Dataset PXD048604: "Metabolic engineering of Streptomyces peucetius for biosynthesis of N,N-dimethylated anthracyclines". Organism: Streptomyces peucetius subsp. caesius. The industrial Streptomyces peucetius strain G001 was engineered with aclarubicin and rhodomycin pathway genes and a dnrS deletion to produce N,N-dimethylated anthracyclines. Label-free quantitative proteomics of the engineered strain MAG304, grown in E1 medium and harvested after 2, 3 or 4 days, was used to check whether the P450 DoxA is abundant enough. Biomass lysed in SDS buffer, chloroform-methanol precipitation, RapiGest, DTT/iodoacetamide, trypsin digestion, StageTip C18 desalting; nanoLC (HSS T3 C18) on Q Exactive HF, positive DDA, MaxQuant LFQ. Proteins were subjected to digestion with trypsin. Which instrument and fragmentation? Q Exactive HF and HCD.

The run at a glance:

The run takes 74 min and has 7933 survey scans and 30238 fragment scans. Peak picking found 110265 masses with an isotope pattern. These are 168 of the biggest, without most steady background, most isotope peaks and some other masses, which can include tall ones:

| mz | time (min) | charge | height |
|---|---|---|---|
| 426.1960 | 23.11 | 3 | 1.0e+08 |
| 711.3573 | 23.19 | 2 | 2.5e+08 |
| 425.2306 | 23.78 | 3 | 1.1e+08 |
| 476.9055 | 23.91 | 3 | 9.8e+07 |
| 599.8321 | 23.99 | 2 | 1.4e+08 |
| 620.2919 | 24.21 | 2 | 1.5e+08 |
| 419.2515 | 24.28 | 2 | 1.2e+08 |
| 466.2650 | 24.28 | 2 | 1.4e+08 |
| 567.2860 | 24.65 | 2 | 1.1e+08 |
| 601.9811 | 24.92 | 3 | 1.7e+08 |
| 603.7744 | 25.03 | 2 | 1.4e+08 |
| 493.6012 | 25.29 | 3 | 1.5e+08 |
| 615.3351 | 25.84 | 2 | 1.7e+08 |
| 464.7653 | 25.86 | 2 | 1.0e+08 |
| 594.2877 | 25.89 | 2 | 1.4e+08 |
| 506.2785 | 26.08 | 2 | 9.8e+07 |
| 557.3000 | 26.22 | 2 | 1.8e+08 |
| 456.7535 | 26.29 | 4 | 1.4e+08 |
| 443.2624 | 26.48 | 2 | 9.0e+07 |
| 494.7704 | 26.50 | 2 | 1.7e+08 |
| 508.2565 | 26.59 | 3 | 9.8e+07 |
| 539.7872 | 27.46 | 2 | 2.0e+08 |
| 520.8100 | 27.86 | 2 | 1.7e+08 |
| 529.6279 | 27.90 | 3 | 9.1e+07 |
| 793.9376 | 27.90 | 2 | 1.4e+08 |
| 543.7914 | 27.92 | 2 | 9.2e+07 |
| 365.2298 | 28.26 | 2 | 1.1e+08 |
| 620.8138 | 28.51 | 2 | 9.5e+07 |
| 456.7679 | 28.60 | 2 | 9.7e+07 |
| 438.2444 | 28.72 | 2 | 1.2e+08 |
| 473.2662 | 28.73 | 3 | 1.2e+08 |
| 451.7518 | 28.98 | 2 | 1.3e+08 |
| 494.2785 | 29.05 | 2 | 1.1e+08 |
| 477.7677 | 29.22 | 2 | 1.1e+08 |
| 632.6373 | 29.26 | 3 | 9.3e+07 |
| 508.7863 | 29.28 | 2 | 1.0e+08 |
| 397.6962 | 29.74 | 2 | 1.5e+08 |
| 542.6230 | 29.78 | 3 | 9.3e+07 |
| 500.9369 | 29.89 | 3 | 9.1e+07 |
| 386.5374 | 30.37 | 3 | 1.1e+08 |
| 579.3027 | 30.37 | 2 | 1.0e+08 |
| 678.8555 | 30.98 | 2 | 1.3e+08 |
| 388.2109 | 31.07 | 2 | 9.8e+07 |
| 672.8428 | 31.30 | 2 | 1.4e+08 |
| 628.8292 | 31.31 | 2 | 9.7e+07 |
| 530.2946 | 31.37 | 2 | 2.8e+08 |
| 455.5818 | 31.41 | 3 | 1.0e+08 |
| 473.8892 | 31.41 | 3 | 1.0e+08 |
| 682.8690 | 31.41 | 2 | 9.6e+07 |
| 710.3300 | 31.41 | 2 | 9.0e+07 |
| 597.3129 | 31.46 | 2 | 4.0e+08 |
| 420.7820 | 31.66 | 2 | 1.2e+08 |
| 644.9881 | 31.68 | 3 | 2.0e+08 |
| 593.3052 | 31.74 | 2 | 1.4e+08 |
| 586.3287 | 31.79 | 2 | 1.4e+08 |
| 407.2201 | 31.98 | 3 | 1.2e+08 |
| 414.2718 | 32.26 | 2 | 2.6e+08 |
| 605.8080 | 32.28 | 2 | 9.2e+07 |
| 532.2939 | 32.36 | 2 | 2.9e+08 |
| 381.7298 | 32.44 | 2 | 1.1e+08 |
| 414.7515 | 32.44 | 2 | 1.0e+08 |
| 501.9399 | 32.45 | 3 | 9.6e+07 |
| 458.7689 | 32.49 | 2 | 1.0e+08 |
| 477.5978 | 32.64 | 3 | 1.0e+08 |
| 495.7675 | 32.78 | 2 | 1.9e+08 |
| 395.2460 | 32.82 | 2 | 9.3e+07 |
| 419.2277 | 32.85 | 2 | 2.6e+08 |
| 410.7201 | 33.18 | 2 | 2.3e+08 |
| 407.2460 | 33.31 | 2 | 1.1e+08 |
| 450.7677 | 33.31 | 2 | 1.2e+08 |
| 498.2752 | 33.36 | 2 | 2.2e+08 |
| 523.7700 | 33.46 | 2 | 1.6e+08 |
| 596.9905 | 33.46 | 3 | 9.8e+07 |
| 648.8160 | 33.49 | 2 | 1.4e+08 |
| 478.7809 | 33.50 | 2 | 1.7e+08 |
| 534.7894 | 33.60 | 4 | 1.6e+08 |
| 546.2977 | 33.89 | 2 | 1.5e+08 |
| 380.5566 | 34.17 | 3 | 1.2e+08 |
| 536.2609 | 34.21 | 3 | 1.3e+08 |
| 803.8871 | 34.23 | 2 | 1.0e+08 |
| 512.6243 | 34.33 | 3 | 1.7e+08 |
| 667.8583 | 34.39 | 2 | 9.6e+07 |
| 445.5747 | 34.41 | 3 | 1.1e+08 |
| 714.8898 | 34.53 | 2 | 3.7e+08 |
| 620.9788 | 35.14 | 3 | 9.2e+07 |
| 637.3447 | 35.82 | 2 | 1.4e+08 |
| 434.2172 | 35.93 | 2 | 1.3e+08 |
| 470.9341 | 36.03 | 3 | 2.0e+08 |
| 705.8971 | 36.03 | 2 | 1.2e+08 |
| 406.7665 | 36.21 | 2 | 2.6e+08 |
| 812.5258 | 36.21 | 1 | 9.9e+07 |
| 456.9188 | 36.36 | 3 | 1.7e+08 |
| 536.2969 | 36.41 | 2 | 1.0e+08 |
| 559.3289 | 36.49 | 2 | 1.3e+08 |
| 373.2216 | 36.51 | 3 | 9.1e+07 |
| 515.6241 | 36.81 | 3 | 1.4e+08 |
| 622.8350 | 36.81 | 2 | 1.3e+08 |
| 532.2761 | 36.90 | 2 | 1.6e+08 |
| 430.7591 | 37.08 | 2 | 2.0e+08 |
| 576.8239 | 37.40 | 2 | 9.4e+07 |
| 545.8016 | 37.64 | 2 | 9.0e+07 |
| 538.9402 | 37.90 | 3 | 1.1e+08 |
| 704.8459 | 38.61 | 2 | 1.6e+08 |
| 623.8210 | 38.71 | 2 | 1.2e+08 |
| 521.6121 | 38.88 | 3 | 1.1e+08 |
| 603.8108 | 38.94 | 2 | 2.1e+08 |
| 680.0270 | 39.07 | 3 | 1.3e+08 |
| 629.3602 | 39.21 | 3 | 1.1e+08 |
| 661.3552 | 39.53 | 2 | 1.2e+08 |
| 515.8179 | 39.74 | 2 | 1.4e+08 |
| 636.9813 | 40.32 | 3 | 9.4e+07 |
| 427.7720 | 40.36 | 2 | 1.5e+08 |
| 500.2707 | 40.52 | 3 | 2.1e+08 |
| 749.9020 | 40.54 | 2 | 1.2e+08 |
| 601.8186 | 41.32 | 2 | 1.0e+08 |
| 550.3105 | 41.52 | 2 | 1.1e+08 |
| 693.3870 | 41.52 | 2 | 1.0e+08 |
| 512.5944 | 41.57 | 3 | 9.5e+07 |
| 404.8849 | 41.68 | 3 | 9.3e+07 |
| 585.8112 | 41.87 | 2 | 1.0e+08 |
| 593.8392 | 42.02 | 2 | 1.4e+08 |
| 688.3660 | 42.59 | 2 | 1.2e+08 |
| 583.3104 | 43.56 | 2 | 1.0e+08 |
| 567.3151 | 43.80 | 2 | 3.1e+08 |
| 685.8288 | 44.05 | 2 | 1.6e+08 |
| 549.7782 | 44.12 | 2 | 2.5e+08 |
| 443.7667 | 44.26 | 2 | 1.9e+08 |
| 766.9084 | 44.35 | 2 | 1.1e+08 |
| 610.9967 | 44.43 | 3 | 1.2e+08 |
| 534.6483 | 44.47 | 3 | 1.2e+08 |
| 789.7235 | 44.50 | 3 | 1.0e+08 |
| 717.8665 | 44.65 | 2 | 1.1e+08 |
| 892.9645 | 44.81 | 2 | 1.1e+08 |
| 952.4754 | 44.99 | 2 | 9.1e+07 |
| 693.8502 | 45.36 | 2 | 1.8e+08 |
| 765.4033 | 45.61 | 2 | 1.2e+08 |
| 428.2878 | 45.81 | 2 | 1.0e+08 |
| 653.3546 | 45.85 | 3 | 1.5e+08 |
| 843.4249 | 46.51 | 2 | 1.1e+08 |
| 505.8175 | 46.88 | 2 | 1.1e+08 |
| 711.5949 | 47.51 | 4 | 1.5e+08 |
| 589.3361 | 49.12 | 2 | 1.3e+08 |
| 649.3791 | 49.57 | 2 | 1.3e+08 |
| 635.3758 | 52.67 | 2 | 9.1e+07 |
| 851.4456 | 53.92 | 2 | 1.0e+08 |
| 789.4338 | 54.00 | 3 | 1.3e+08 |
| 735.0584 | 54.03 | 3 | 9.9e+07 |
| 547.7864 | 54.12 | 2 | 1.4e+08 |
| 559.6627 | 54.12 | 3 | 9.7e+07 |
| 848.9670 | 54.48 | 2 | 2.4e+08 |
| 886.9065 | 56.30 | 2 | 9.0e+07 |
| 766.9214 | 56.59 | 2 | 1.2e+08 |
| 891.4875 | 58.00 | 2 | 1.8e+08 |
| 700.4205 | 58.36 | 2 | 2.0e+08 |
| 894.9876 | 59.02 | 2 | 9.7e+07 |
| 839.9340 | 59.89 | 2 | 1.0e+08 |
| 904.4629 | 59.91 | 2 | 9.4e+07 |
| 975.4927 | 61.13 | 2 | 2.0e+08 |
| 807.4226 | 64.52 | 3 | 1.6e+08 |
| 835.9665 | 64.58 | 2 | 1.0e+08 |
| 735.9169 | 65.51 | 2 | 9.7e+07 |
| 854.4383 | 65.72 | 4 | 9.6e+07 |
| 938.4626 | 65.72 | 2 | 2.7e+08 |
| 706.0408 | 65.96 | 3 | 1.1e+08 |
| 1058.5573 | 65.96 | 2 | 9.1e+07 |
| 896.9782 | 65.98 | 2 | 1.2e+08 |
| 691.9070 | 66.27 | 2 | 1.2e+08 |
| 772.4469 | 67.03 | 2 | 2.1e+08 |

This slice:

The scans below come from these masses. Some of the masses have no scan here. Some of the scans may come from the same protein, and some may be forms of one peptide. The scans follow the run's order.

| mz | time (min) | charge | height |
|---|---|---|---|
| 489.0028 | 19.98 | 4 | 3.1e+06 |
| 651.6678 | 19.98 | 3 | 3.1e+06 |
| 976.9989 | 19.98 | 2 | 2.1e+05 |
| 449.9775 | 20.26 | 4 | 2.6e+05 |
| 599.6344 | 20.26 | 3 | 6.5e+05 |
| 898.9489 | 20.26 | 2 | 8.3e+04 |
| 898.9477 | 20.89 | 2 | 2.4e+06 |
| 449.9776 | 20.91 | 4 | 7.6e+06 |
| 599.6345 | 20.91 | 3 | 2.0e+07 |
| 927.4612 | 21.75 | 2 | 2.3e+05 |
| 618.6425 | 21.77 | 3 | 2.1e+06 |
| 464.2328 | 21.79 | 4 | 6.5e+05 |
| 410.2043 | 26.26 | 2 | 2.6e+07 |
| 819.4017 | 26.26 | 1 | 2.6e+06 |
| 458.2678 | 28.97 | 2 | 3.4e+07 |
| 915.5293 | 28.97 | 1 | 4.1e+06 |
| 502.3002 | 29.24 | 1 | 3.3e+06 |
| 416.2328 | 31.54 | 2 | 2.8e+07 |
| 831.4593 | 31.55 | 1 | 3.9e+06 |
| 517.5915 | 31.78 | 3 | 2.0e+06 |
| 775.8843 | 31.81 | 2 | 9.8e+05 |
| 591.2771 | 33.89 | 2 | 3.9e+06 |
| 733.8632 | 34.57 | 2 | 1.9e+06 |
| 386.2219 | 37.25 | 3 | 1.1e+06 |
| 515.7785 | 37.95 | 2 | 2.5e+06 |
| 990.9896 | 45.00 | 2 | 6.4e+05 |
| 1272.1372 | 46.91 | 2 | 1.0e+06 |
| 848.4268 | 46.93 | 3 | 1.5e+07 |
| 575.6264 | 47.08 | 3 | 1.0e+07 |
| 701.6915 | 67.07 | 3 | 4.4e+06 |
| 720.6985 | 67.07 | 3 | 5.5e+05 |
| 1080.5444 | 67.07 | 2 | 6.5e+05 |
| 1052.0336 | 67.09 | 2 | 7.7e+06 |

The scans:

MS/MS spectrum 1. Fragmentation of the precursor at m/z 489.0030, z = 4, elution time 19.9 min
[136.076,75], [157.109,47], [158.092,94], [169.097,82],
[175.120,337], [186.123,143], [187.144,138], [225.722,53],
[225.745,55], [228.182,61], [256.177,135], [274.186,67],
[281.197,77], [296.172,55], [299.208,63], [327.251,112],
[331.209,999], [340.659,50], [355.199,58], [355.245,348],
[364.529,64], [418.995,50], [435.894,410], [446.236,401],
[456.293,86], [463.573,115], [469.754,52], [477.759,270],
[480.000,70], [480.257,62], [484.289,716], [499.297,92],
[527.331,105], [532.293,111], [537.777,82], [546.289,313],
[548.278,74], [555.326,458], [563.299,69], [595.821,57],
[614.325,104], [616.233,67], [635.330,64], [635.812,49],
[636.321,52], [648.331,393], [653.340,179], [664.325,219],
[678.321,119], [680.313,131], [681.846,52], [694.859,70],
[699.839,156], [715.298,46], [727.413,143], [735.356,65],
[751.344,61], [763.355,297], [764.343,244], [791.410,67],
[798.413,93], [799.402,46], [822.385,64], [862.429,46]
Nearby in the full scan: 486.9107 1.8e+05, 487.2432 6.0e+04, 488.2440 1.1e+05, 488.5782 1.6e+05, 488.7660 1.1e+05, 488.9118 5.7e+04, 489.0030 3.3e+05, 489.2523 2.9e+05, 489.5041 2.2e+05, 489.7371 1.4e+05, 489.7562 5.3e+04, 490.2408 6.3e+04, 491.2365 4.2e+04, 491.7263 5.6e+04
Proposed peptide: RVVEAAGDRHVDTTDGVR 0.99
Source protein: Mannose-1-phosphate guanyltransferase (OGH68_05600, A0ABY6IHB4)
Peaks accounted for: y3+ (331.21); b4+ (484.29); b5+ (555.33); b12+++ (435.89); y4+ (446.24); y6+ (648.33); b3+ (355.25); y1+ (175.12); b10++ (546.29); y7+ (763.36); b9++ (477.76); y12++ (664.33); b12++ (653.34); y13++ (699.84); b2+ (256.18); a3+ (327.25); a5+ (527.33); y1-NH3+ (158.09); b8+ (798.41); a4+ (456.29); b10-NH3++ (537.78); b13-H2O++ (694.86); y2+ (274.19); y14++ (735.36); b10+++ (364.53); a2+ (228.18); b11++ (595.82); y11++ (635.81); y1-H2O+ (157.11); y8+ (862.43)

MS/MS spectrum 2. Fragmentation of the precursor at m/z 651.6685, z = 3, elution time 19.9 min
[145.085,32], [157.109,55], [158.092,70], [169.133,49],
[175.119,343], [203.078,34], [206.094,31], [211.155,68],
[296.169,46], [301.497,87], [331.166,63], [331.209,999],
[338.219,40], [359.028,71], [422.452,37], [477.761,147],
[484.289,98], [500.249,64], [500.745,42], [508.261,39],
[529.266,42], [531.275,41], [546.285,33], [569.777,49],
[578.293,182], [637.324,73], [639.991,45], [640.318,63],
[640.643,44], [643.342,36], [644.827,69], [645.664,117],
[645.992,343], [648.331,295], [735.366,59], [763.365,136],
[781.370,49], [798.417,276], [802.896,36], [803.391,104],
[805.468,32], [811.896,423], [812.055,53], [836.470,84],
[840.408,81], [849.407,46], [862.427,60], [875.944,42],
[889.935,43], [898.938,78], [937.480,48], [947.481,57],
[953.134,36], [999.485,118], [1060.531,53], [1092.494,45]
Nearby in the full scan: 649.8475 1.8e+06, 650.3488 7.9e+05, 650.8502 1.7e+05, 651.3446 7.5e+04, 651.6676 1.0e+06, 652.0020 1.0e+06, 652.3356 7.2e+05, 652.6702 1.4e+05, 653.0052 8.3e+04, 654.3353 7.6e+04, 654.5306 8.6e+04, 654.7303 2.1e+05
The same neutral mass as scan 1, in a different charge state and at about the same time. Shared peaks include that scan's b9++, b10++, y1+, y3+, y6+, y7+, y8+ and y14++.
Proposed peptide: RVVEAAGDRHVDTTDGVR 0.99
Source protein: Mannose-1-phosphate guanyltransferase (OGH68_05600, A0ABY6IHB4)
Peaks accounted for: y3+ (331.21); b15++ (811.90); precursor-NH3+++ (645.99); y1+ (175.12); y6+ (648.33); b8+ (798.42); y10++ (578.29); b9++ (477.76); y7+ (763.37); y9+ (999.49); precursor-H2O+++ (645.66); b15-NH3++ (803.39); b4+ (484.29); b16++ (840.41); y17++ (898.94); y1-NH3+ (158.09); b12-NH3++ (644.83); y9++ (500.25); y8+ (862.43); y14++ (735.37); y1-H2O+ (157.11); b8-NH3+ (781.37); y10-NH3++ (569.78); b9-NH3+ (937.48); y16++ (849.41); b17++ (889.94); y5-H2O+ (529.27); b3-NH3+ (338.22); internal DRHV (508.26); b15-H2O++ (802.90); b10++ (546.29)

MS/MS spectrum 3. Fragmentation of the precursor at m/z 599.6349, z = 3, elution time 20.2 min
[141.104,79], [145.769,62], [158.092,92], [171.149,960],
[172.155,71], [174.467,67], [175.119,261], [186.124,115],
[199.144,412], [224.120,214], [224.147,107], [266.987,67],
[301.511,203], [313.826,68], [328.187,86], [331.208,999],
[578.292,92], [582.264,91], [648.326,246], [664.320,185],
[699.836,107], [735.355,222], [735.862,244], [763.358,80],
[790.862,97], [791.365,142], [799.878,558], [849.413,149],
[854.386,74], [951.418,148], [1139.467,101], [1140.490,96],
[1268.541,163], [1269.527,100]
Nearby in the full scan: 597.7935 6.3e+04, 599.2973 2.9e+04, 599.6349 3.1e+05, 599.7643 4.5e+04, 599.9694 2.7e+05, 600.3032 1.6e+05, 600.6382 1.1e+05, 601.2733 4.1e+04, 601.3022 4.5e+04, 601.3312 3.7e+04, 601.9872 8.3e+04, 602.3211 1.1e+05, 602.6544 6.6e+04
Compared with scan 1, the neutral mass is about 156.10 Da lighter. The peaks in common include scan 1's y1+, y3+, y6+, y7+, y12++, y13++ and y14++. Shifted by that mass: scan 1's b3+ to 199.14 (b2+ here), b4+ to 328.19 (b3+ here).
Proposed peptide: VVEAAGDRHVDTTDGVR 0.99
Source protein: Mannose-1-phosphate guanyltransferase (OGH68_05600, A0ABY6IHB4)
Peaks accounted for: y3+ (331.21); a2+ (171.15); y15++ (799.88); b2+ (199.14); y1+ (175.12); y6+ (648.33); y14++ isotope (735.86); y14++ (735.36); y12++ (664.32); y16++ (849.41); y15-NH3++ (791.37); y13++ (699.84); y10++ (578.29); y1-NH3+ (158.09); b3+ (328.19); y7+ (763.36); a2+ isotope (172.16)

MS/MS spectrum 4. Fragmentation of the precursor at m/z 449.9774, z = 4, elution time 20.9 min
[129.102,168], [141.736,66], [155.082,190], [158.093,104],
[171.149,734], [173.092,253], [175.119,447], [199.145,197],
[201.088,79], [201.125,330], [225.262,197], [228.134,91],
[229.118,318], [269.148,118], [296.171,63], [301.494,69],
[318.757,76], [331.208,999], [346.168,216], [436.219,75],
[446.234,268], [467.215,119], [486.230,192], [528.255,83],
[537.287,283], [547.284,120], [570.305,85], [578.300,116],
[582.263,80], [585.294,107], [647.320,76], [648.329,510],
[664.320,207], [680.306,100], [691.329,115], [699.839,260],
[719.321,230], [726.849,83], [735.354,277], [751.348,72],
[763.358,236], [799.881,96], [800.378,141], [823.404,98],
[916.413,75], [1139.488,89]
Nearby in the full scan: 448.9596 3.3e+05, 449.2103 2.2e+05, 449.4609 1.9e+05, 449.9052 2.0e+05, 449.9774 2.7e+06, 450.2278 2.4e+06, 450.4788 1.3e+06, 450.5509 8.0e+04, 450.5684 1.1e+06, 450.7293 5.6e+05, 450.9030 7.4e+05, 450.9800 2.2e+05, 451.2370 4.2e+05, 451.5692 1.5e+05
The same neutral mass as scan 3, at another charge. The peaks in common include that scan's y3+, y6+, y7+, y10++, y12++, y13++, y14++ and y15++.
Proposed peptide: VVEAAGDRHVDTTDGVR 0.99
Source protein: Mannose-1-phosphate guanyltransferase (OGH68_05600, A0ABY6IHB4)
Peaks accounted for: y3+ (331.21); a2+ (171.15); y6+ (648.33); y1+ (175.12); internal VE-CO (201.13); internal VE (229.12); y14++ (735.35); y4+ (446.23); y13++ (699.84); internal EA-CO (173.09); y7+ (763.36); y12++ (664.32); b2+ (199.15); y15++ isotope (800.38); y5+ (547.28); y10++ (578.30); y13-NH3++ (691.33); y1-NH3+ (158.09); y15++ (799.88); y14-NH3++ (726.85); internal EA (201.09)

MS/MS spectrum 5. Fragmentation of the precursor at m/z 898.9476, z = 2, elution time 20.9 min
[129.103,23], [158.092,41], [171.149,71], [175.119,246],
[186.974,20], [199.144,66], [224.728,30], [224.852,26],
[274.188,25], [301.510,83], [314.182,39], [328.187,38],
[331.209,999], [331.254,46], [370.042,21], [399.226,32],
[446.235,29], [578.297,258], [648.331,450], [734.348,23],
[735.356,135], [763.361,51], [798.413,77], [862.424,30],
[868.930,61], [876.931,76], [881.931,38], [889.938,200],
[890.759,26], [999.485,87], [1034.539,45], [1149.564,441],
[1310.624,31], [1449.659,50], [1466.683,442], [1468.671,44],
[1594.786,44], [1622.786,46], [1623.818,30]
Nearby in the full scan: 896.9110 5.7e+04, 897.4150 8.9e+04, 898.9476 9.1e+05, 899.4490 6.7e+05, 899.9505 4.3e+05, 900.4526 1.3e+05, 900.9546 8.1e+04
Same neutral mass as scan 4, in a different charge state and at about the same time. The peaks in common include scan 4's b2+, y1+, y3+, y4+, y6+, y7+, y10++ and y14++.
Proposed peptide: VVEAAGDRHVDTTDGVR 0.99
Source protein: Mannose-1-phosphate guanyltransferase (OGH68_05600, A0ABY6IHB4)
Peaks accounted for: y3+ (331.21); y6+ (648.33); b14+ (1466.68); b11+ (1149.56); y10++ (578.30); y1+ (175.12); precursor-H2O++ (889.94); y14++ (735.36); y9+ (999.49); b8+ (798.41); a2+ (171.15); b2+ (199.14); y7+ (763.36); b14-NH3+ (1449.66); b16+ (1622.79); b10+ (1034.54); a16+ (1594.79); y1-NH3+ (158.09); y3-NH3+ (314.18); b3+ (328.19); b4+ (399.23); y8+ (862.42); y4+ (446.24); y2+ (274.19)

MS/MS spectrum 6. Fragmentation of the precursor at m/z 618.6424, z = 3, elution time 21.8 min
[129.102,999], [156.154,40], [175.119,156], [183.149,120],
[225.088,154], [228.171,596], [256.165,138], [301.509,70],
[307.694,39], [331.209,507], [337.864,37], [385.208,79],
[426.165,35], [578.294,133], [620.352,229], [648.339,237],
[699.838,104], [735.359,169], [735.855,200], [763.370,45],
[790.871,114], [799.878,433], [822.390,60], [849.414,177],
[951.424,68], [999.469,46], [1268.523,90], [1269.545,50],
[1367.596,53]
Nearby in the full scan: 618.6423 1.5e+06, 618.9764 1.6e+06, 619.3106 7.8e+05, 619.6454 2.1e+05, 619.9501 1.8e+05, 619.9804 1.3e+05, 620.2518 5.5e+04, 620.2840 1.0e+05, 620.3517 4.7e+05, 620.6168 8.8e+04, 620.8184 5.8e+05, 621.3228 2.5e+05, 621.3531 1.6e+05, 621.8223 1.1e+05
Relative to scan 3, the neutral mass is about 57.02 Da heavier. Shared peaks include that scan's y3+, y6+, y7+, y10++, y13++, y14++, y15++ and y16++. Shifted by that mass: scan 3's b2+ to 256.17, b3+ to 385.21.
Proposed peptide: [Carbamidomethyl]-VVEAAGDRHVDTTDGVR 0.85
Source protein: Mannose-1-phosphate guanyltransferase (OGH68_05600, A0ABY6IHB4)
Peaks accounted for: a1+ (129.10); a2+ (228.17); y3+ (331.21); y15++ (799.88); y6+ (648.34); y14++ isotope (735.86); y16++ (849.41); y14++ (735.36); y1+ (175.12); b2+ (256.17); y10++ (578.29); b15++ (790.87); y13++ (699.84); b3+ (385.21); y9+ (999.47); y7+ (763.37)

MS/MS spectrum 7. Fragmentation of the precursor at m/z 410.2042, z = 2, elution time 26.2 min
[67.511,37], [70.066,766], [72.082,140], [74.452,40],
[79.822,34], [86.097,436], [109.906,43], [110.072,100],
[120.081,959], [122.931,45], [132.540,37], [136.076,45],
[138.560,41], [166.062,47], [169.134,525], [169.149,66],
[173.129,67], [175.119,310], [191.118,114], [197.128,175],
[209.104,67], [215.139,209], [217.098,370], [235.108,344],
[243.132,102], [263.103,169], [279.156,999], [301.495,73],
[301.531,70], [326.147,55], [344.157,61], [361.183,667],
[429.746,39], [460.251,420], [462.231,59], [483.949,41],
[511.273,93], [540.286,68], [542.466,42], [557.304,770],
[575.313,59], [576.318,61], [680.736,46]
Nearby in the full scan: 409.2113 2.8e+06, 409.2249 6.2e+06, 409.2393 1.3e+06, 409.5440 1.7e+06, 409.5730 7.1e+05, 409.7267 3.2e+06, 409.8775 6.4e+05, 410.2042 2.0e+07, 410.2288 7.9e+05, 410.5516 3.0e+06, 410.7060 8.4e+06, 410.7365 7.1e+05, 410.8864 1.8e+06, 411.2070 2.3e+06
Proposed peptide: FDPVGER 0.90
Source protein: Mannose-1-phosphate guanyltransferase (OGH68_05600, A0ABY6IHB4)
Peaks accounted for: y5++ (279.16); F immonium (120.08); y5+ (557.30); P immonium (70.07); y3+ (361.18); internal PV-CO (169.13); y4+ (460.25); a2+ (235.11); y1+ (175.12); internal PV (197.13); b2+ (263.10); V immonium (72.08); y3-NH3+ (344.16)

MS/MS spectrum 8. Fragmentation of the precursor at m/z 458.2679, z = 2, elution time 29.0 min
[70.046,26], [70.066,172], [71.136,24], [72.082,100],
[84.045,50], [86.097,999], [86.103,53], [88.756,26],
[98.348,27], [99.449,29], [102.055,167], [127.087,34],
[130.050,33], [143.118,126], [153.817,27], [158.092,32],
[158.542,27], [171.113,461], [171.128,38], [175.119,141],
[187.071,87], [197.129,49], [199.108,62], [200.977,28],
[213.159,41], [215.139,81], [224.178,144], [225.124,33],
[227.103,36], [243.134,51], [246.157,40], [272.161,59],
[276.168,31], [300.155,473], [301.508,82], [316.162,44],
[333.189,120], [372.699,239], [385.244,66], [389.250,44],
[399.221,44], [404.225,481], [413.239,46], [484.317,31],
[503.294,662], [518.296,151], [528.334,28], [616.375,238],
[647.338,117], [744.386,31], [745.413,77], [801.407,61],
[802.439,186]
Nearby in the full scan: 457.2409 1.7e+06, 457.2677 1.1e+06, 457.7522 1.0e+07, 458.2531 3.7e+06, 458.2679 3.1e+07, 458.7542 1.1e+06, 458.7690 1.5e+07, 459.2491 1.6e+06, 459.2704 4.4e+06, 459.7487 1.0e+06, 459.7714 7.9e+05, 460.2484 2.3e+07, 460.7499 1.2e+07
Proposed peptide: LGEIVASAR 0.99
Source protein: Mannose-1-phosphate guanyltransferase (OGH68_05600, A0ABY6IHB4)
Peaks accounted for: L/I immonium (86.10); y5+ (503.29); y4+ (404.23); b3+ (300.16); b2+ (171.11); y6+ (616.38); y8+ (802.44); E immonium (102.06); y1+ (175.12); a2+ (143.12); y3+ (333.19); V immonium (72.08); internal GE (187.07); internal EI-CO (215.14); y7+ (745.41); a4+ (385.24); a3+ (272.16); internal EI (243.13); E-H2O immonium (84.05); b4+ (413.24); y3-NH3+ (316.16); internal GEIV (399.22); internal IV (213.16); y2+ (246.16); internal EI-H2O (225.12); y1-NH3+ (158.09)
Probably mixed in: LGPEEITR/2 at m/z 457.75, with y2+ (276.17); y3+ (389.25); y4+ (518.30); y5+ (647.34); y6+ (744.39); y7+ (801.41)

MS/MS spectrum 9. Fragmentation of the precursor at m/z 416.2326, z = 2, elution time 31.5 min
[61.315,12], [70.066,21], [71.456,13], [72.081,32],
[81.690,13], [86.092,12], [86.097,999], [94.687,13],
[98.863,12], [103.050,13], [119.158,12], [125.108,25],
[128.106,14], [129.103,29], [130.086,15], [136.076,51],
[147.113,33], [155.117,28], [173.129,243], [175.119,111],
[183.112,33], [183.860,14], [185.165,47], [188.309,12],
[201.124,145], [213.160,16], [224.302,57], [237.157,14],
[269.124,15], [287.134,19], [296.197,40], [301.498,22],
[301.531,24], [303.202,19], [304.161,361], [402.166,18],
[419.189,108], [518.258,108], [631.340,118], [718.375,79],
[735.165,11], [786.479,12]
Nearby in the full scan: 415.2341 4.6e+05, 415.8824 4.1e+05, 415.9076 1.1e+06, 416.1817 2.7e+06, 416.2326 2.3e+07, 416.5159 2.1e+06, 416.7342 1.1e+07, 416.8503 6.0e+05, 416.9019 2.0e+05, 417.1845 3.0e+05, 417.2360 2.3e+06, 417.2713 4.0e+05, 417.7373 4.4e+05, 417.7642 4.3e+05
Proposed peptide: LSLVDER 0.99
Source protein: Mannose-1-phosphate guanyltransferase (OGH68_05600, A0ABY6IHB4)
Peaks accounted for: L/I immonium (86.10); y2+ (304.16); a2+ (173.13); b2+ (201.12); y5+ (631.34); y1+ (175.12); y4+ (518.26); y3+ (419.19); y6+ (718.38); internal LV-CO (185.17); b3-H2O+ (296.20); b2-H2O+ (183.11); V immonium (72.08); y2-NH3+ (287.13); y3-NH3+ (402.17); internal LV (213.16)

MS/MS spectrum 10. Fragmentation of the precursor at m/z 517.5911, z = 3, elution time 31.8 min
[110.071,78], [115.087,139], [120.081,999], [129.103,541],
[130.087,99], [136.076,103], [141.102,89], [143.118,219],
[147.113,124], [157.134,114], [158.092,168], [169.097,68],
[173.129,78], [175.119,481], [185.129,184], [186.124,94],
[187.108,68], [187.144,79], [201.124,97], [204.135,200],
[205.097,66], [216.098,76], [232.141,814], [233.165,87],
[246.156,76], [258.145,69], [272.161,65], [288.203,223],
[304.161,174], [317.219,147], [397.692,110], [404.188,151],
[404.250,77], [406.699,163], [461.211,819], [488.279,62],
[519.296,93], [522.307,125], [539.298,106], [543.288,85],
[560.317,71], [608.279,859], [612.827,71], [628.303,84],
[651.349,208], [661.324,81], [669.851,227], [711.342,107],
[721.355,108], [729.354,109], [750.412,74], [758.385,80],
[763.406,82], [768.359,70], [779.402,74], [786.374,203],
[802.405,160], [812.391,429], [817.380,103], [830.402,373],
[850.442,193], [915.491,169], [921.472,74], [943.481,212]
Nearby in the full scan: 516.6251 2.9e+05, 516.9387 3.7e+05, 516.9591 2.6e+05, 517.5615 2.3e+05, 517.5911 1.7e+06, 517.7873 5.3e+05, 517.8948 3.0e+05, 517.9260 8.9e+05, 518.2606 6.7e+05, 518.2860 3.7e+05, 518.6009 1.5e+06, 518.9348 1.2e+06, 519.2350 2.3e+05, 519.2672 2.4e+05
Proposed peptide: [Carbamidomethyl]-VGREETTIFGGDGR 0.50; or VGREE[Carbamidomethyl]TTIFGGDGR 0.10; or VGRE[Carbamidomethyl]ETTIFGGDGR 0.10
Source protein: Mannose-1-phosphate guanyltransferase (OGH68_05600, A0ABY6IHB4), if the peptide is right
Peaks accounted for, assuming the first: F immonium (120.08); y6+ (608.28); y5+ (461.21); y2+ (232.14); a1+ (129.10); y1+ (175.12); b7-H2O+ (812.39); b7+ (830.40); b8+ (943.48); a8+ (915.49); y1-NH3+ (158.09); b7-H2O++ (406.70); a7+ (802.41); y4+ (404.19); b6+ (729.35); b6-H2O+ (711.34); a2+ (186.12); b5+ (628.30); internal FG (205.10)

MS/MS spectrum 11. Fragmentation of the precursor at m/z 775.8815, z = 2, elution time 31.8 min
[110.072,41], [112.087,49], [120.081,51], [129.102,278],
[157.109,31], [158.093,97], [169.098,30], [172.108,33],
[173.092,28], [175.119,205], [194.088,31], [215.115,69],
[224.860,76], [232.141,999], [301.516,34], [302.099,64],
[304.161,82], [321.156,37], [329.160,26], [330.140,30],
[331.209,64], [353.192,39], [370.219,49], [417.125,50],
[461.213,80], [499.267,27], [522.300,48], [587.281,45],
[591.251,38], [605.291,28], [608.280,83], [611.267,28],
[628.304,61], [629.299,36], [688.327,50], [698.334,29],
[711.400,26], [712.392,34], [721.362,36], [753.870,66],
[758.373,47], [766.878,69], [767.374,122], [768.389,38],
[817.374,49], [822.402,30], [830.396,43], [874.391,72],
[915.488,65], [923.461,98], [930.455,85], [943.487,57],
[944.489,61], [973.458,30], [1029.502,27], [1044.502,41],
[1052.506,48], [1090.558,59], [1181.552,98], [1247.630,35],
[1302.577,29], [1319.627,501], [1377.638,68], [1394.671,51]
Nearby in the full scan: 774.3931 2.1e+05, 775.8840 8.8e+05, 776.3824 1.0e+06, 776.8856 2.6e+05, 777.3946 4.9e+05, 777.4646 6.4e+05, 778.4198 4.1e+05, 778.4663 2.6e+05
Proposed peptide: [Carbamidomethyl]-VGREETTIFGGDGR 0.75
Source protein: Mannose-1-phosphate guanyltransferase (OGH68_05600, A0ABY6IHB4), if the peptide is right
Peaks accounted for: y2+ (232.14); b12+ (1319.63); a1+ (129.10); y1+ (175.12); precursor-NH3++ (767.37); y9+ (923.46); y11+ (1181.55); y1-NH3+ (158.09); y6+ (608.28); y5+ (461.21); y2-NH3+ (215.12); precursor-H2O++ (766.88); y13-NH3+ (1377.64); a8+ (915.49); b8+ isotope (944.49); b5+ (628.30); b9+ (1090.56); b8+ (943.49); y13+ (1394.67); F immonium (120.08); R-NH3 immonium (112.09); b3+ (370.22); y10+ (1052.51); b7+ (830.40); b3-NH3+ (353.19); y6-NH3+ (591.25); y7+ (721.36); y1-H2O+ (157.11); y3-NH3+ (330.14); y8+ (822.40); b12-NH3+ (1302.58); b4+ (499.27); y3-H2O+ (329.16)

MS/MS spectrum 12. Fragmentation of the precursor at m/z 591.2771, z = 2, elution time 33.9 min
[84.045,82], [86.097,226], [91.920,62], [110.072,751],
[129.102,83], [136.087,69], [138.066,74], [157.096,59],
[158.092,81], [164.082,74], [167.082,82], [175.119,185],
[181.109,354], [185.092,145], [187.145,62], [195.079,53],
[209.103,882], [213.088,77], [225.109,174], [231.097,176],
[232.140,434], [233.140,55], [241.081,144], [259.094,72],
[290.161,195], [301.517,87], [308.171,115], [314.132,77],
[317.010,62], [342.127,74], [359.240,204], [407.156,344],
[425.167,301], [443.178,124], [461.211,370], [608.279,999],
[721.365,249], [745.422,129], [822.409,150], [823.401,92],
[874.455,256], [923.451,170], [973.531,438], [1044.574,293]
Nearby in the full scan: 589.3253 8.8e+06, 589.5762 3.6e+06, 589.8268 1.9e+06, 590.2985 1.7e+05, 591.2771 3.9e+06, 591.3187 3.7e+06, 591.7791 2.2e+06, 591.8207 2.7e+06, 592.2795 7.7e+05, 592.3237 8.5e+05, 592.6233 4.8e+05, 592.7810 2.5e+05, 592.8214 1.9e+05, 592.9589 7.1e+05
Proposed peptide: EETTIFGGDGR 0.99
Source protein: Mannose-1-phosphate guanyltransferase (OGH68_05600, A0ABY6IHB4)
Peaks accounted for: y6+ (608.28); y2+ (232.14); y5+ (461.21); y7+ (721.37); L/I immonium (86.10); y1+ (175.12); a2+ (231.10); y9+ (923.45); y8+ (822.41); b2-H2O+ (241.08); b4-H2O+ (443.18); E-H2O immonium (84.05); y1-NH3+ (158.09); b3-H2O+ (342.13); b2+ (259.09)
Probably mixed in: HAVEALSDALR/2 at m/z 591.32, with b2+ (209.10); b3+ (308.17); y3+ (359.24); y7+ (745.42); y9+ (973.53); y10+ (1044.57)

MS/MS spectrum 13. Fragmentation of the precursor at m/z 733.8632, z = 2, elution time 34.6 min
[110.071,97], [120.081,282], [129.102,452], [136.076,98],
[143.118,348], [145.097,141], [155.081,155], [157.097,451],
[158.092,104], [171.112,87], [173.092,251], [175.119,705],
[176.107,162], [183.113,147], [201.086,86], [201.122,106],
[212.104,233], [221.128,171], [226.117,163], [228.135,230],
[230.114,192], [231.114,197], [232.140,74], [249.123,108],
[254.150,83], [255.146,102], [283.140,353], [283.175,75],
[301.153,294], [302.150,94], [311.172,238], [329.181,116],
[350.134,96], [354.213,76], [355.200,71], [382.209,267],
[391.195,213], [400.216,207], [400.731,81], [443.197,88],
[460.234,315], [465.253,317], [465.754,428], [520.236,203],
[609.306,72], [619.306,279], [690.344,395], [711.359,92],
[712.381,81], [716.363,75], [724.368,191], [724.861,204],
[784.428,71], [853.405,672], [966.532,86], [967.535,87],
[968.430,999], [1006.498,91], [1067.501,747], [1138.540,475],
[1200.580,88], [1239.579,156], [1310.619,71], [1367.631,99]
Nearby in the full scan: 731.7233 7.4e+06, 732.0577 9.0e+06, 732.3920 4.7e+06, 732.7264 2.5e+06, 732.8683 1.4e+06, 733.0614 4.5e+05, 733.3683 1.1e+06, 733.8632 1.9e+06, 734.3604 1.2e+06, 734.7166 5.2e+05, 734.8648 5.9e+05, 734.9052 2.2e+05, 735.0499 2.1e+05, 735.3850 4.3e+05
Proposed peptide: VGATAVDYAVESER 0.99
Peaks accounted for: y8+ (968.43); y9+ (1067.50); y1+ (175.12); y7+ (853.41); y10+ (1138.54); a2+ (129.10); b2+ (157.10); y6+ (690.34); internal AV-CO (143.12); internal GATA (301.15); y5+ (619.31); b5-H2O+ (382.21); internal AT (173.09); b4-H2O+ (311.17); internal GAT-H2O (212.10); b3+ (228.14); y3+ (391.20); b5+ (400.22); precursor-H2O++ (724.86); y4+ (520.24); internal GAT (230.11); y11+ (1239.58); internal AT-H2O (155.08); internal AT-CO (145.10); b4+ (329.18); y1-NH3+ (158.09); y13+ (1367.63); Y immonium (136.08); internal DYA (350.13); internal AV (171.11); y12+ (1310.62)

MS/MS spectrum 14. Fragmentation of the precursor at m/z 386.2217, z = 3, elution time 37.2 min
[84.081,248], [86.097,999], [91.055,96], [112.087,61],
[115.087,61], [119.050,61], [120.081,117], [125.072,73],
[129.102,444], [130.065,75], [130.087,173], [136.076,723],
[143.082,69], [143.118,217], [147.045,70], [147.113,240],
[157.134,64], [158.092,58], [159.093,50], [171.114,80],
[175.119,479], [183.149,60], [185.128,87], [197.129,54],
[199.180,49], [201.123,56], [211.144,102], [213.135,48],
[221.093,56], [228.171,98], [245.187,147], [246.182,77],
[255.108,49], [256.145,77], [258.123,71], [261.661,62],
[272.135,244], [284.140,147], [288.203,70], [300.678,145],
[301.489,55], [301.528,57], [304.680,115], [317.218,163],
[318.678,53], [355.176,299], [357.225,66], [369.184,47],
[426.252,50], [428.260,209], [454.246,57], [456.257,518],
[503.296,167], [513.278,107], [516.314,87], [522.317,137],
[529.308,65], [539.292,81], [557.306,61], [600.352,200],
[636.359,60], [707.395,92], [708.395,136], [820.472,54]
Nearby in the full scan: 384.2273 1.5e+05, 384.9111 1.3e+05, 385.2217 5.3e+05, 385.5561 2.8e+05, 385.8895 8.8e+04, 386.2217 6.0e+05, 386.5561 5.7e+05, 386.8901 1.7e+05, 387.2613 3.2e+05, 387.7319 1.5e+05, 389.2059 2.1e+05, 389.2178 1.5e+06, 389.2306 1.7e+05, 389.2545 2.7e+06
Proposed peptide: RDLATPWAVK 0.99
Source protein: Mannose-1-phosphate guanyltransferase (OGH68_05600, A0ABY6IHB4)
Peaks accounted for: L/I immonium (86.10); b4+ (456.26); y1-H2O+ (129.10); internal PWA (355.18); K-NH3 immonium (84.08); b2+ (272.14); y1+ (147.11); a4+ (428.26); y5+ (600.35); y1-NH3+ (130.09); y4+ (503.30); y3+ (317.22); y5++ (300.68); y2-H2O+ (228.17); b5-H2O+ (539.29); y2+ (246.18); a3+ (357.23); a5+ (529.31); R-NH3 immonium (112.09); b5+ (557.31); internal PWAV (454.25); b6-H2O++ (318.68); W immonium (159.09); b2-NH3+ (255.11)

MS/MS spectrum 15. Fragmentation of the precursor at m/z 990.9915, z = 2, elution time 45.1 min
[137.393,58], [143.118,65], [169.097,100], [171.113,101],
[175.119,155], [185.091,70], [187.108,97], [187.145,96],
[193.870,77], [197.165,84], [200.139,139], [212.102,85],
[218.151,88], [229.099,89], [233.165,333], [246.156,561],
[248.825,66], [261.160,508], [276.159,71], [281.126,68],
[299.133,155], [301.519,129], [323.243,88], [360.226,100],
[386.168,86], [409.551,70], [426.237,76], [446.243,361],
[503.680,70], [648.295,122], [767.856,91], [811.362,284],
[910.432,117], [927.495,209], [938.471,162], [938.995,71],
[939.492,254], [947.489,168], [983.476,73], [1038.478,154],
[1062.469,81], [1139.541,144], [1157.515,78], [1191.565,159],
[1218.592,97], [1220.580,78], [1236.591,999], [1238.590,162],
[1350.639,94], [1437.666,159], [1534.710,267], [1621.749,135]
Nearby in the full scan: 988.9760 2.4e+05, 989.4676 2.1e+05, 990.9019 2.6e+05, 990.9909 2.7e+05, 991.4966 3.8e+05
Proposed peptide: LFVSPSNPTGAVYSEADAR 0.99
Peaks accounted for: y12+ (1236.59); y2+ (246.16); b2+ (261.16); a2+ (233.17); y7+ (811.36); y15+ (1534.71); y14+ (1437.67); y1+ (175.12); y10+ (1038.48); y11+ (1139.54); y16+ (1621.75); y6+ (648.30); y8+ (910.43); internal AV (171.11); internal VS-H2O (169.10); b3+ (360.23); y12-H2O+ (1218.59); internal VS (187.11); y13+ (1350.64); y15++ (767.86); internal SPSN (386.17); internal NP (212.10); internal PTGAV (426.24); b10-NH3+ (983.48); internal SP (185.09); internal AV-CO (143.12)

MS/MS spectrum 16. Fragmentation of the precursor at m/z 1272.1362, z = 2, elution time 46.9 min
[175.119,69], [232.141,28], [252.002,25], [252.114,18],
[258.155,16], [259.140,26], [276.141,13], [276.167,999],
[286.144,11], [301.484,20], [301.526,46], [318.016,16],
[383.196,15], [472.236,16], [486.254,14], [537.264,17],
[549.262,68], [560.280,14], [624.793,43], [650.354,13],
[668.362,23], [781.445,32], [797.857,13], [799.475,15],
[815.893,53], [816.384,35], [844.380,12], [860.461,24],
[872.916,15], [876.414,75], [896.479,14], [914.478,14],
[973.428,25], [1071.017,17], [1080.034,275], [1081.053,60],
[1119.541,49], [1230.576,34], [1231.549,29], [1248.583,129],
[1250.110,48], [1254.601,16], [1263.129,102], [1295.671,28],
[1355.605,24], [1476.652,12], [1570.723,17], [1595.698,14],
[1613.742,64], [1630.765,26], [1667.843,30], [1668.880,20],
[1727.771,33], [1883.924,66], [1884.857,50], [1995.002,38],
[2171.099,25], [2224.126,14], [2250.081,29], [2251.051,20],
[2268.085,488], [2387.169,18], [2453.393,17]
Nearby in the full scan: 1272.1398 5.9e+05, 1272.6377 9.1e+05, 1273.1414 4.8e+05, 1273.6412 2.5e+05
Proposed peptide: LGVDSLTINPGLDESRPTESADTR 0.90
Source protein: Mannose-1-phosphate guanyltransferase (OGH68_05600, A0ABY6IHB4)
Peaks accounted for: y2+ (276.17); b22+ (2268.09); y20++ (1080.03); y11+ (1248.58); precursor-H2O++ (1263.13); y8+ (876.41); y1+ (175.12); y5+ (549.26); y15-NH3+ (1613.74); y15++ (815.89); y10+ (1119.54); b19+ (1995.00); y11-H2O+ (1230.58); y16-NH3+ (1727.77); b8-H2O+ (781.45); b16+ (1667.84); y11-NH3+ (1231.55); b22-H2O+ (2250.08); b13+ (1295.67); y2-NH3+ (259.14); y15+ (1630.77); b7-H2O+ (668.36); b22-NH3+ (2251.05); y20-H2O++ (1071.02); y2-H2O+ (258.16); b5+ (472.24); internal PGLD (383.20); y16++ (872.92); b9-NH3+ (896.48)

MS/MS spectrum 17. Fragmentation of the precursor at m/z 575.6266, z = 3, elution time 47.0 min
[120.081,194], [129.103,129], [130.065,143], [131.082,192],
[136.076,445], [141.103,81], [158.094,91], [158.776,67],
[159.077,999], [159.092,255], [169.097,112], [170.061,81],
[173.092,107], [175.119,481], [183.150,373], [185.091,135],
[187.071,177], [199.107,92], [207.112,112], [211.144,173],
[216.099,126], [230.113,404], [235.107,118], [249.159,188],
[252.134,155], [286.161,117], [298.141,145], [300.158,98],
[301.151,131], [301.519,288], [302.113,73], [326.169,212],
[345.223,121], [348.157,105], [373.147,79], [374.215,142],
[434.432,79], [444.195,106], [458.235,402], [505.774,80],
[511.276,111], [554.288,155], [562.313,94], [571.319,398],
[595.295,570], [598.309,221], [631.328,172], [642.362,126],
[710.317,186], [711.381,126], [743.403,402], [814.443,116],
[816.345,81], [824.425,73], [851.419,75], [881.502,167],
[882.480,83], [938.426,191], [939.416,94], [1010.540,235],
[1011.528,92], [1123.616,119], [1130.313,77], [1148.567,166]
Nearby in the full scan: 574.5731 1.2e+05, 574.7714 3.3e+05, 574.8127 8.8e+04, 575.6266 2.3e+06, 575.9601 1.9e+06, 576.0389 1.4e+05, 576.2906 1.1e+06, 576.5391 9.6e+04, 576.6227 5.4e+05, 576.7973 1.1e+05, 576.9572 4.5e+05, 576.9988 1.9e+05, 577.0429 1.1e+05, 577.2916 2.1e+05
Proposed peptide: DAENTAIEGLISHAQR 0.95
Peaks accounted for: a2+ (159.08); y1+ (175.12); y9+ (1010.54); y5+ (598.31); b2+ (187.07); y8+ (881.50); y3+ (374.22); y6+ (711.38); y10+ (1123.62); y4+ (511.28); internal IEG (300.16); y10++ (562.31); y1-NH3+ (158.09); y9++ (505.77)
Probably mixed in: TGAAYLPLDLDHPADR/3 at m/z 575.62, with b3+ (230.11); b4+ (301.15); y4+ (458.24); y5+ (595.30); y6+ (710.32); y8+ (938.43); y10+ (1148.57)

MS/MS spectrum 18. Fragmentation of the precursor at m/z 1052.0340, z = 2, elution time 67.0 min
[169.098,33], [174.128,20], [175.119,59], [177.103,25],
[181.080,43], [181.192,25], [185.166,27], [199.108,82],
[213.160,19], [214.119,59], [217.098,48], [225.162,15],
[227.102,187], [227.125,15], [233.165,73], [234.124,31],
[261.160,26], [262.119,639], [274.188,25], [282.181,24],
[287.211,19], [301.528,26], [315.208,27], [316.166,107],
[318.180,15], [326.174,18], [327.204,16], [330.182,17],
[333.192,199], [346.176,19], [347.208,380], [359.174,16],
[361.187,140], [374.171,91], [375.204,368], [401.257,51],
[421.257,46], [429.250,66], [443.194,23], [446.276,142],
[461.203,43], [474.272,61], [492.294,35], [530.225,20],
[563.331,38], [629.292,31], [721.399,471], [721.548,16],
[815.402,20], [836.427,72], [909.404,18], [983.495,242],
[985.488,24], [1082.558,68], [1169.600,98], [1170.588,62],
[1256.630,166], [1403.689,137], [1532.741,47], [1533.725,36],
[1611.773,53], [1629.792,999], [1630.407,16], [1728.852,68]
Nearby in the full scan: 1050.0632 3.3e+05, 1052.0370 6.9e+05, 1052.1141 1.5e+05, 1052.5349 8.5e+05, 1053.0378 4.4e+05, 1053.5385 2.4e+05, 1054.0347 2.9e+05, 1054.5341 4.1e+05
Proposed peptide: GGFIVPEFSSVFDGTAAFVR 0.99
Source protein: Mannose-1-phosphate guanyltransferase (OGH68_05600, A0ABY6IHB4)
Peaks accounted for: y15+ (1629.79); b3+ (262.12); y7+ (721.40); a4+ (347.21); b4+ (375.20); y9+ (983.50); internal PE (227.10); y12+ (1256.63); a5+ (446.28); y13+ (1403.69); y11+ (1169.60); internal PEF (374.17); internal PE-CO (199.11); internal FI-CO (233.17); y8+ (836.43); y10+ (1082.56); y16+ (1728.85); b5+ (474.27); y1+ (175.12); b16+ (1611.77); y14+ (1532.74); y3+ (421.26); internal PEFS (461.20); y5+ (563.33); y4+ (492.29); a3+ (234.12); internal IV-CO (185.17); internal FI (261.16); y2+ (274.19); y15++ (815.40); internal IV (213.16); internal VPE (326.17); internal GFI (318.18)

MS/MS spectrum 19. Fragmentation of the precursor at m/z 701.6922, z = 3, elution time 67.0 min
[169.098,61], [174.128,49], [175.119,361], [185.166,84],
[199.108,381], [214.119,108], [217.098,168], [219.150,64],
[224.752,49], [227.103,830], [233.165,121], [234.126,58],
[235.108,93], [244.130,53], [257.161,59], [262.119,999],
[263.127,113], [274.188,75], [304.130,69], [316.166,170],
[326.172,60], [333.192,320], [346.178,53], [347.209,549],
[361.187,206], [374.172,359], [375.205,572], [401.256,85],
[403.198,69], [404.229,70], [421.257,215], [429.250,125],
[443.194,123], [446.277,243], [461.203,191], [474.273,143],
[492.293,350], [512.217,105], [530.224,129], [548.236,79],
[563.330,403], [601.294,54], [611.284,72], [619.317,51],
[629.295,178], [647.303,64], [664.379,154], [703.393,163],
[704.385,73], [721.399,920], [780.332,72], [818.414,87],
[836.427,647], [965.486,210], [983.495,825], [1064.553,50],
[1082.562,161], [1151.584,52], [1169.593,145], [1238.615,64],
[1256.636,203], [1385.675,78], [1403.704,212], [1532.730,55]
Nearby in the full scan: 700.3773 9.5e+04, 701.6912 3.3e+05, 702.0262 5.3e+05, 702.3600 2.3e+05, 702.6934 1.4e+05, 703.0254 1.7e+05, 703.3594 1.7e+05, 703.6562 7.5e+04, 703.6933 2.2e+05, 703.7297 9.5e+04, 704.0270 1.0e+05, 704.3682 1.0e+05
Same neutral mass as scan 18, at another charge and at about the same time. Shared peaks include that scan's y7+, y8+, y9+, y10+, y11+, y12+, y13+ and y14+.
Proposed peptide: GGFIVPEFSSVFDGTAAFVR 0.99
Source protein: Mannose-1-phosphate guanyltransferase (OGH68_05600, A0ABY6IHB4)
Peaks accounted for: b3+ (262.12); y7+ (721.40); internal PE (227.10); y9+ (983.50); y8+ (836.43); b4+ (375.21); a4+ (347.21); y5+ (563.33); internal PE-CO (199.11); y1+ (175.12); internal PEF (374.17); y4+ (492.29); a5+ (446.28); y3+ (421.26); y13+ (1403.70); y9-H2O+ (965.49); y12+ (1256.64); internal PEFS (461.20); internal FS-H2O (217.10); y7-H2O+ (703.39); y10+ (1082.56); y6+ (664.38); y11+ (1169.59); b5+ (474.27); internal FS (235.11); y8-H2O+ (818.41); internal PEFSS (548.24); y13-H2O+ (1385.68); y2+ (274.19); y3-NH3+ (404.23); internal PEFSSV (647.30); y12-H2O+ (1238.62); internal VPE (326.17); y2-NH3+ (257.16); a3+ (234.13); y14+ (1532.73); internal TAA (244.13); y11-H2O+ (1151.58); y10-H2O+ (1064.55)

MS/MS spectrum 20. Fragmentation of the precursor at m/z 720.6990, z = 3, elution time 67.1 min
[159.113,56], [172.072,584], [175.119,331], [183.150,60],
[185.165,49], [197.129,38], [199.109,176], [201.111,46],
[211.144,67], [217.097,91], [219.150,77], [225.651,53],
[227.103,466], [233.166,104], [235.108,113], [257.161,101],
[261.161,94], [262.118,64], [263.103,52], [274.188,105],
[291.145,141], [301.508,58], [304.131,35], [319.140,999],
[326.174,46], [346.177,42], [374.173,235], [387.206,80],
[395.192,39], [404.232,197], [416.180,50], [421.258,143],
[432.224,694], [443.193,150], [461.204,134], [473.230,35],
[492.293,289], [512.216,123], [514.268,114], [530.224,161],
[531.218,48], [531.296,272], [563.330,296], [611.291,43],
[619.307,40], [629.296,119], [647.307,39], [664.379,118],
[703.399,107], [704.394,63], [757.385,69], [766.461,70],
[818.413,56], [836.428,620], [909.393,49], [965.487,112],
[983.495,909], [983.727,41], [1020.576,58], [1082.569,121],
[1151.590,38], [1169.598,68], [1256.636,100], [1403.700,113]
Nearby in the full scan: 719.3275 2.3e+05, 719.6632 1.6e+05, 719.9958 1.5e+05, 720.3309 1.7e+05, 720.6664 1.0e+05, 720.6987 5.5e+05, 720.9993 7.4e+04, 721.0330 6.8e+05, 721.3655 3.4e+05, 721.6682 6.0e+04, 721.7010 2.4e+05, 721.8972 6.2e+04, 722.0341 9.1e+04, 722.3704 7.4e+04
Relative to scan 19, the neutral mass is about 57.02 Da heavier. The peaks in common include scan 19's y5+, y6+, y8+, y9+, y10+, y11+, y12+ and y13+. Shifted by that mass: scan 19's b3+ to 319.14, b4+ to 432.22, b5+ to 531.30.
Proposed peptide: [Carbamidomethyl]-GGFIVPEFSSVFDGTAAFVR 0.75
Source protein: Mannose-1-phosphate guanyltransferase (OGH68_05600, A0ABY6IHB4), if the peptide is right
Peaks accounted for: b3+ (319.14); y9+ (983.50); b4+ (432.22); y8+ (836.43); b2+ (172.07); internal PE (227.10); y1+ (175.12); y5+ (563.33); y4+ (492.29); b5+ (531.30); internal PEF (374.17); y3-NH3+ (404.23); internal PE-CO (199.11); y3+ (421.26); a3+ (291.15); internal PEFS (461.20); y10+ (1082.57); y6+ (664.38); internal FS (235.11); y13+ (1403.70); y9-H2O+ (965.49); y2+ (274.19); internal FI-CO (233.17); y2-NH3+ (257.16); y12+ (1256.64); internal FI (261.16); internal FS-H2O (217.10); b7+ (757.39); y11+ (1169.60); y8-H2O+ (818.41); internal FD (263.10); internal VPE (326.17); internal PEFSSV (647.31); internal VP (197.13); y11-H2O+ (1151.59)

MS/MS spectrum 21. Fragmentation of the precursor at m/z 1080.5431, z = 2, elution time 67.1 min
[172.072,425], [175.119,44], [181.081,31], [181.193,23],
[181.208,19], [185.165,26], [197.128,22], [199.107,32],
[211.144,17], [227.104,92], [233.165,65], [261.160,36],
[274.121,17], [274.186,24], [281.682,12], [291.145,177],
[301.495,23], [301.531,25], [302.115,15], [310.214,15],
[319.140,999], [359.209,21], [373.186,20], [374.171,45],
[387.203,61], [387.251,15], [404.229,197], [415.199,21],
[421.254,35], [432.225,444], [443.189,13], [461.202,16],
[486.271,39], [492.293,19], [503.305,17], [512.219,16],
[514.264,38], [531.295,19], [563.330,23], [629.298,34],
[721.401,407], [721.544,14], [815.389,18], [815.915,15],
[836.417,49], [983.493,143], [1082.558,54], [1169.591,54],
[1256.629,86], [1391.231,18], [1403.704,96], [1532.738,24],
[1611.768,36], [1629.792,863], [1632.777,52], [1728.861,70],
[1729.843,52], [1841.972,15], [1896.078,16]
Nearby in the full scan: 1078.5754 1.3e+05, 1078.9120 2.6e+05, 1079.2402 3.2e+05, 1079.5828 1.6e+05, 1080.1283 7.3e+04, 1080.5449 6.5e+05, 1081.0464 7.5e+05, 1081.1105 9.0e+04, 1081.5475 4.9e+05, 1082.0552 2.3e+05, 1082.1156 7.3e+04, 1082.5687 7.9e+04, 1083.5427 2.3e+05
Compared with scan 19, the neutral mass is about 57.02 Da heavier. Shared peaks include that scan's y5+, y7+, y9+, y10+, y11+, y12+, y13+ and y14+. Shifted by that mass: scan 19's b3+ to 319.14, b4+ to 432.23, b5+ to 531.30.
Proposed peptide: [Carbamidomethyl]-GGFIVPEFSSVFDGTAAFVR 0.70
Source protein: Mannose-1-phosphate guanyltransferase (OGH68_05600, A0ABY6IHB4), if the peptide is right
Peaks accounted for: b3+ (319.14); y15+ (1629.79); b4+ (432.23); b2+ (172.07); y7+ (721.40); y3-NH3+ (404.23); a3+ (291.15); y9+ (983.49); y13+ (1403.70); internal PE (227.10); y12+ (1256.63); y16+ (1728.86); internal FI-CO (233.17); y10+ (1082.56); y11+ (1169.59); internal PEF (374.17); y1+ (175.12); y15-H2O+ (1611.77); internal FI (261.16); y3+ (421.25); internal PE-CO (199.11); y2+ (274.19); y14+ (1532.74); y5+ (563.33); internal VP (197.13); b5+ (531.30); y4+ (492.29); internal PEFS (461.20); internal IVP (310.21)

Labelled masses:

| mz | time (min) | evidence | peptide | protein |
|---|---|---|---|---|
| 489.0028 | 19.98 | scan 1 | RVVEAAGDRHVDTTDGVR | Mannose-1-phosphate guanyltransferase (A0ABY6IHB4) |
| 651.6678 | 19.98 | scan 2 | RVVEAAGDRHVDTTDGVR | Mannose-1-phosphate guanyltransferase (A0ABY6IHB4) |
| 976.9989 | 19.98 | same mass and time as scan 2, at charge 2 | RVVEAAGDRHVDTTDGVR | Mannose-1-phosphate guanyltransferase (A0ABY6IHB4) |
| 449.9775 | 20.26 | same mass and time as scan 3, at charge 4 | VVEAAGDRHVDTTDGVR | Mannose-1-phosphate guanyltransferase (A0ABY6IHB4) |
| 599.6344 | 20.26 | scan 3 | VVEAAGDRHVDTTDGVR | Mannose-1-phosphate guanyltransferase (A0ABY6IHB4) |
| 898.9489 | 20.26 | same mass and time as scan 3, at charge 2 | VVEAAGDRHVDTTDGVR | Mannose-1-phosphate guanyltransferase (A0ABY6IHB4) |
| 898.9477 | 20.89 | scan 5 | VVEAAGDRHVDTTDGVR | Mannose-1-phosphate guanyltransferase (A0ABY6IHB4) |
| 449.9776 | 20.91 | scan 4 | VVEAAGDRHVDTTDGVR | Mannose-1-phosphate guanyltransferase (A0ABY6IHB4) |
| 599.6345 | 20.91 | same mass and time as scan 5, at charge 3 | VVEAAGDRHVDTTDGVR | Mannose-1-phosphate guanyltransferase (A0ABY6IHB4) |
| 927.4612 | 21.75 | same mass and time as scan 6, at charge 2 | [Carbamidomethyl]-VVEAAGDRHVDTTDGVR | Mannose-1-phosphate guanyltransferase (A0ABY6IHB4) |
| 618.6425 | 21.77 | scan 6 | [Carbamidomethyl]-VVEAAGDRHVDTTDGVR | Mannose-1-phosphate guanyltransferase (A0ABY6IHB4) |
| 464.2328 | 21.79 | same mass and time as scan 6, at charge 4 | [Carbamidomethyl]-VVEAAGDRHVDTTDGVR | Mannose-1-phosphate guanyltransferase (A0ABY6IHB4) |
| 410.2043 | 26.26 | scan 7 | FDPVGER | Mannose-1-phosphate guanyltransferase (A0ABY6IHB4) |
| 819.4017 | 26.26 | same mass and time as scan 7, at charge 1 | FDPVGER | Mannose-1-phosphate guanyltransferase (A0ABY6IHB4) |
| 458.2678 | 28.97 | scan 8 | LGEIVASAR | Mannose-1-phosphate guanyltransferase (A0ABY6IHB4) |
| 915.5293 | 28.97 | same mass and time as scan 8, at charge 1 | LGEIVASAR | Mannose-1-phosphate guanyltransferase (A0ABY6IHB4) |
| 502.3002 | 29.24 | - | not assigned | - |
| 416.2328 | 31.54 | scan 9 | LSLVDER | Mannose-1-phosphate guanyltransferase (A0ABY6IHB4) |
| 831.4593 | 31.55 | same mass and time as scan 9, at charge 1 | LSLVDER | Mannose-1-phosphate guanyltransferase (A0ABY6IHB4) |
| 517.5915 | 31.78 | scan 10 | [Carbamidomethyl]-VGREETTIFGGDGR (only a guess) | Mannose-1-phosphate guanyltransferase (A0ABY6IHB4), if the peptide is right |
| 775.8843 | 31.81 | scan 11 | [Carbamidomethyl]-VGREETTIFGGDGR (uncertain) | Mannose-1-phosphate guanyltransferase (A0ABY6IHB4), if the peptide is right |
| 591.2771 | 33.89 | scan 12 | EETTIFGGDGR | Mannose-1-phosphate guanyltransferase (A0ABY6IHB4) |
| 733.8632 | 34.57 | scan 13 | VGATAVDYAVESER | - |
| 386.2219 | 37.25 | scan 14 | RDLATPWAVK | Mannose-1-phosphate guanyltransferase (A0ABY6IHB4) |
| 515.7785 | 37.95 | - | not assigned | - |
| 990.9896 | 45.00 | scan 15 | LFVSPSNPTGAVYSEADAR | - |
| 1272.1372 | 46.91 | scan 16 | LGVDSLTINPGLDESRPTESADTR | Mannose-1-phosphate guanyltransferase (A0ABY6IHB4) |
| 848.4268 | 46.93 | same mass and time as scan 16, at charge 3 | LGVDSLTINPGLDESRPTESADTR | Mannose-1-phosphate guanyltransferase (A0ABY6IHB4) |
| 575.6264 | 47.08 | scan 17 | DAENTAIEGLISHAQR | - |
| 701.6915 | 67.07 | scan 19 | GGFIVPEFSSVFDGTAAFVR | Mannose-1-phosphate guanyltransferase (A0ABY6IHB4) |
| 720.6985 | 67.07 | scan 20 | [Carbamidomethyl]-GGFIVPEFSSVFDGTAAFVR (uncertain) | Mannose-1-phosphate guanyltransferase (A0ABY6IHB4), if the peptide is right |
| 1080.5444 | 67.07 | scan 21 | [Carbamidomethyl]-GGFIVPEFSSVFDGTAAFVR (uncertain) | Mannose-1-phosphate guanyltransferase (A0ABY6IHB4), if the peptide is right |
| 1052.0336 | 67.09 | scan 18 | GGFIVPEFSSVFDGTAAFVR | Mannose-1-phosphate guanyltransferase (A0ABY6IHB4) |

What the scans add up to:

- Scans 1, 2, 3, 4, 5, 6, 7, 8, 9, 12, 14, 16, 18 and 19: 9 peptides of Mannose-1-phosphate guanyltransferase (OGH68_05600, A0ABY6IHB4). These scans cover residues 311-334, 341-349, 356-369, 432-462, 489-498 and 504-521 of its 569 residues. Scans 10, 11, 20 and 21 may belong here too.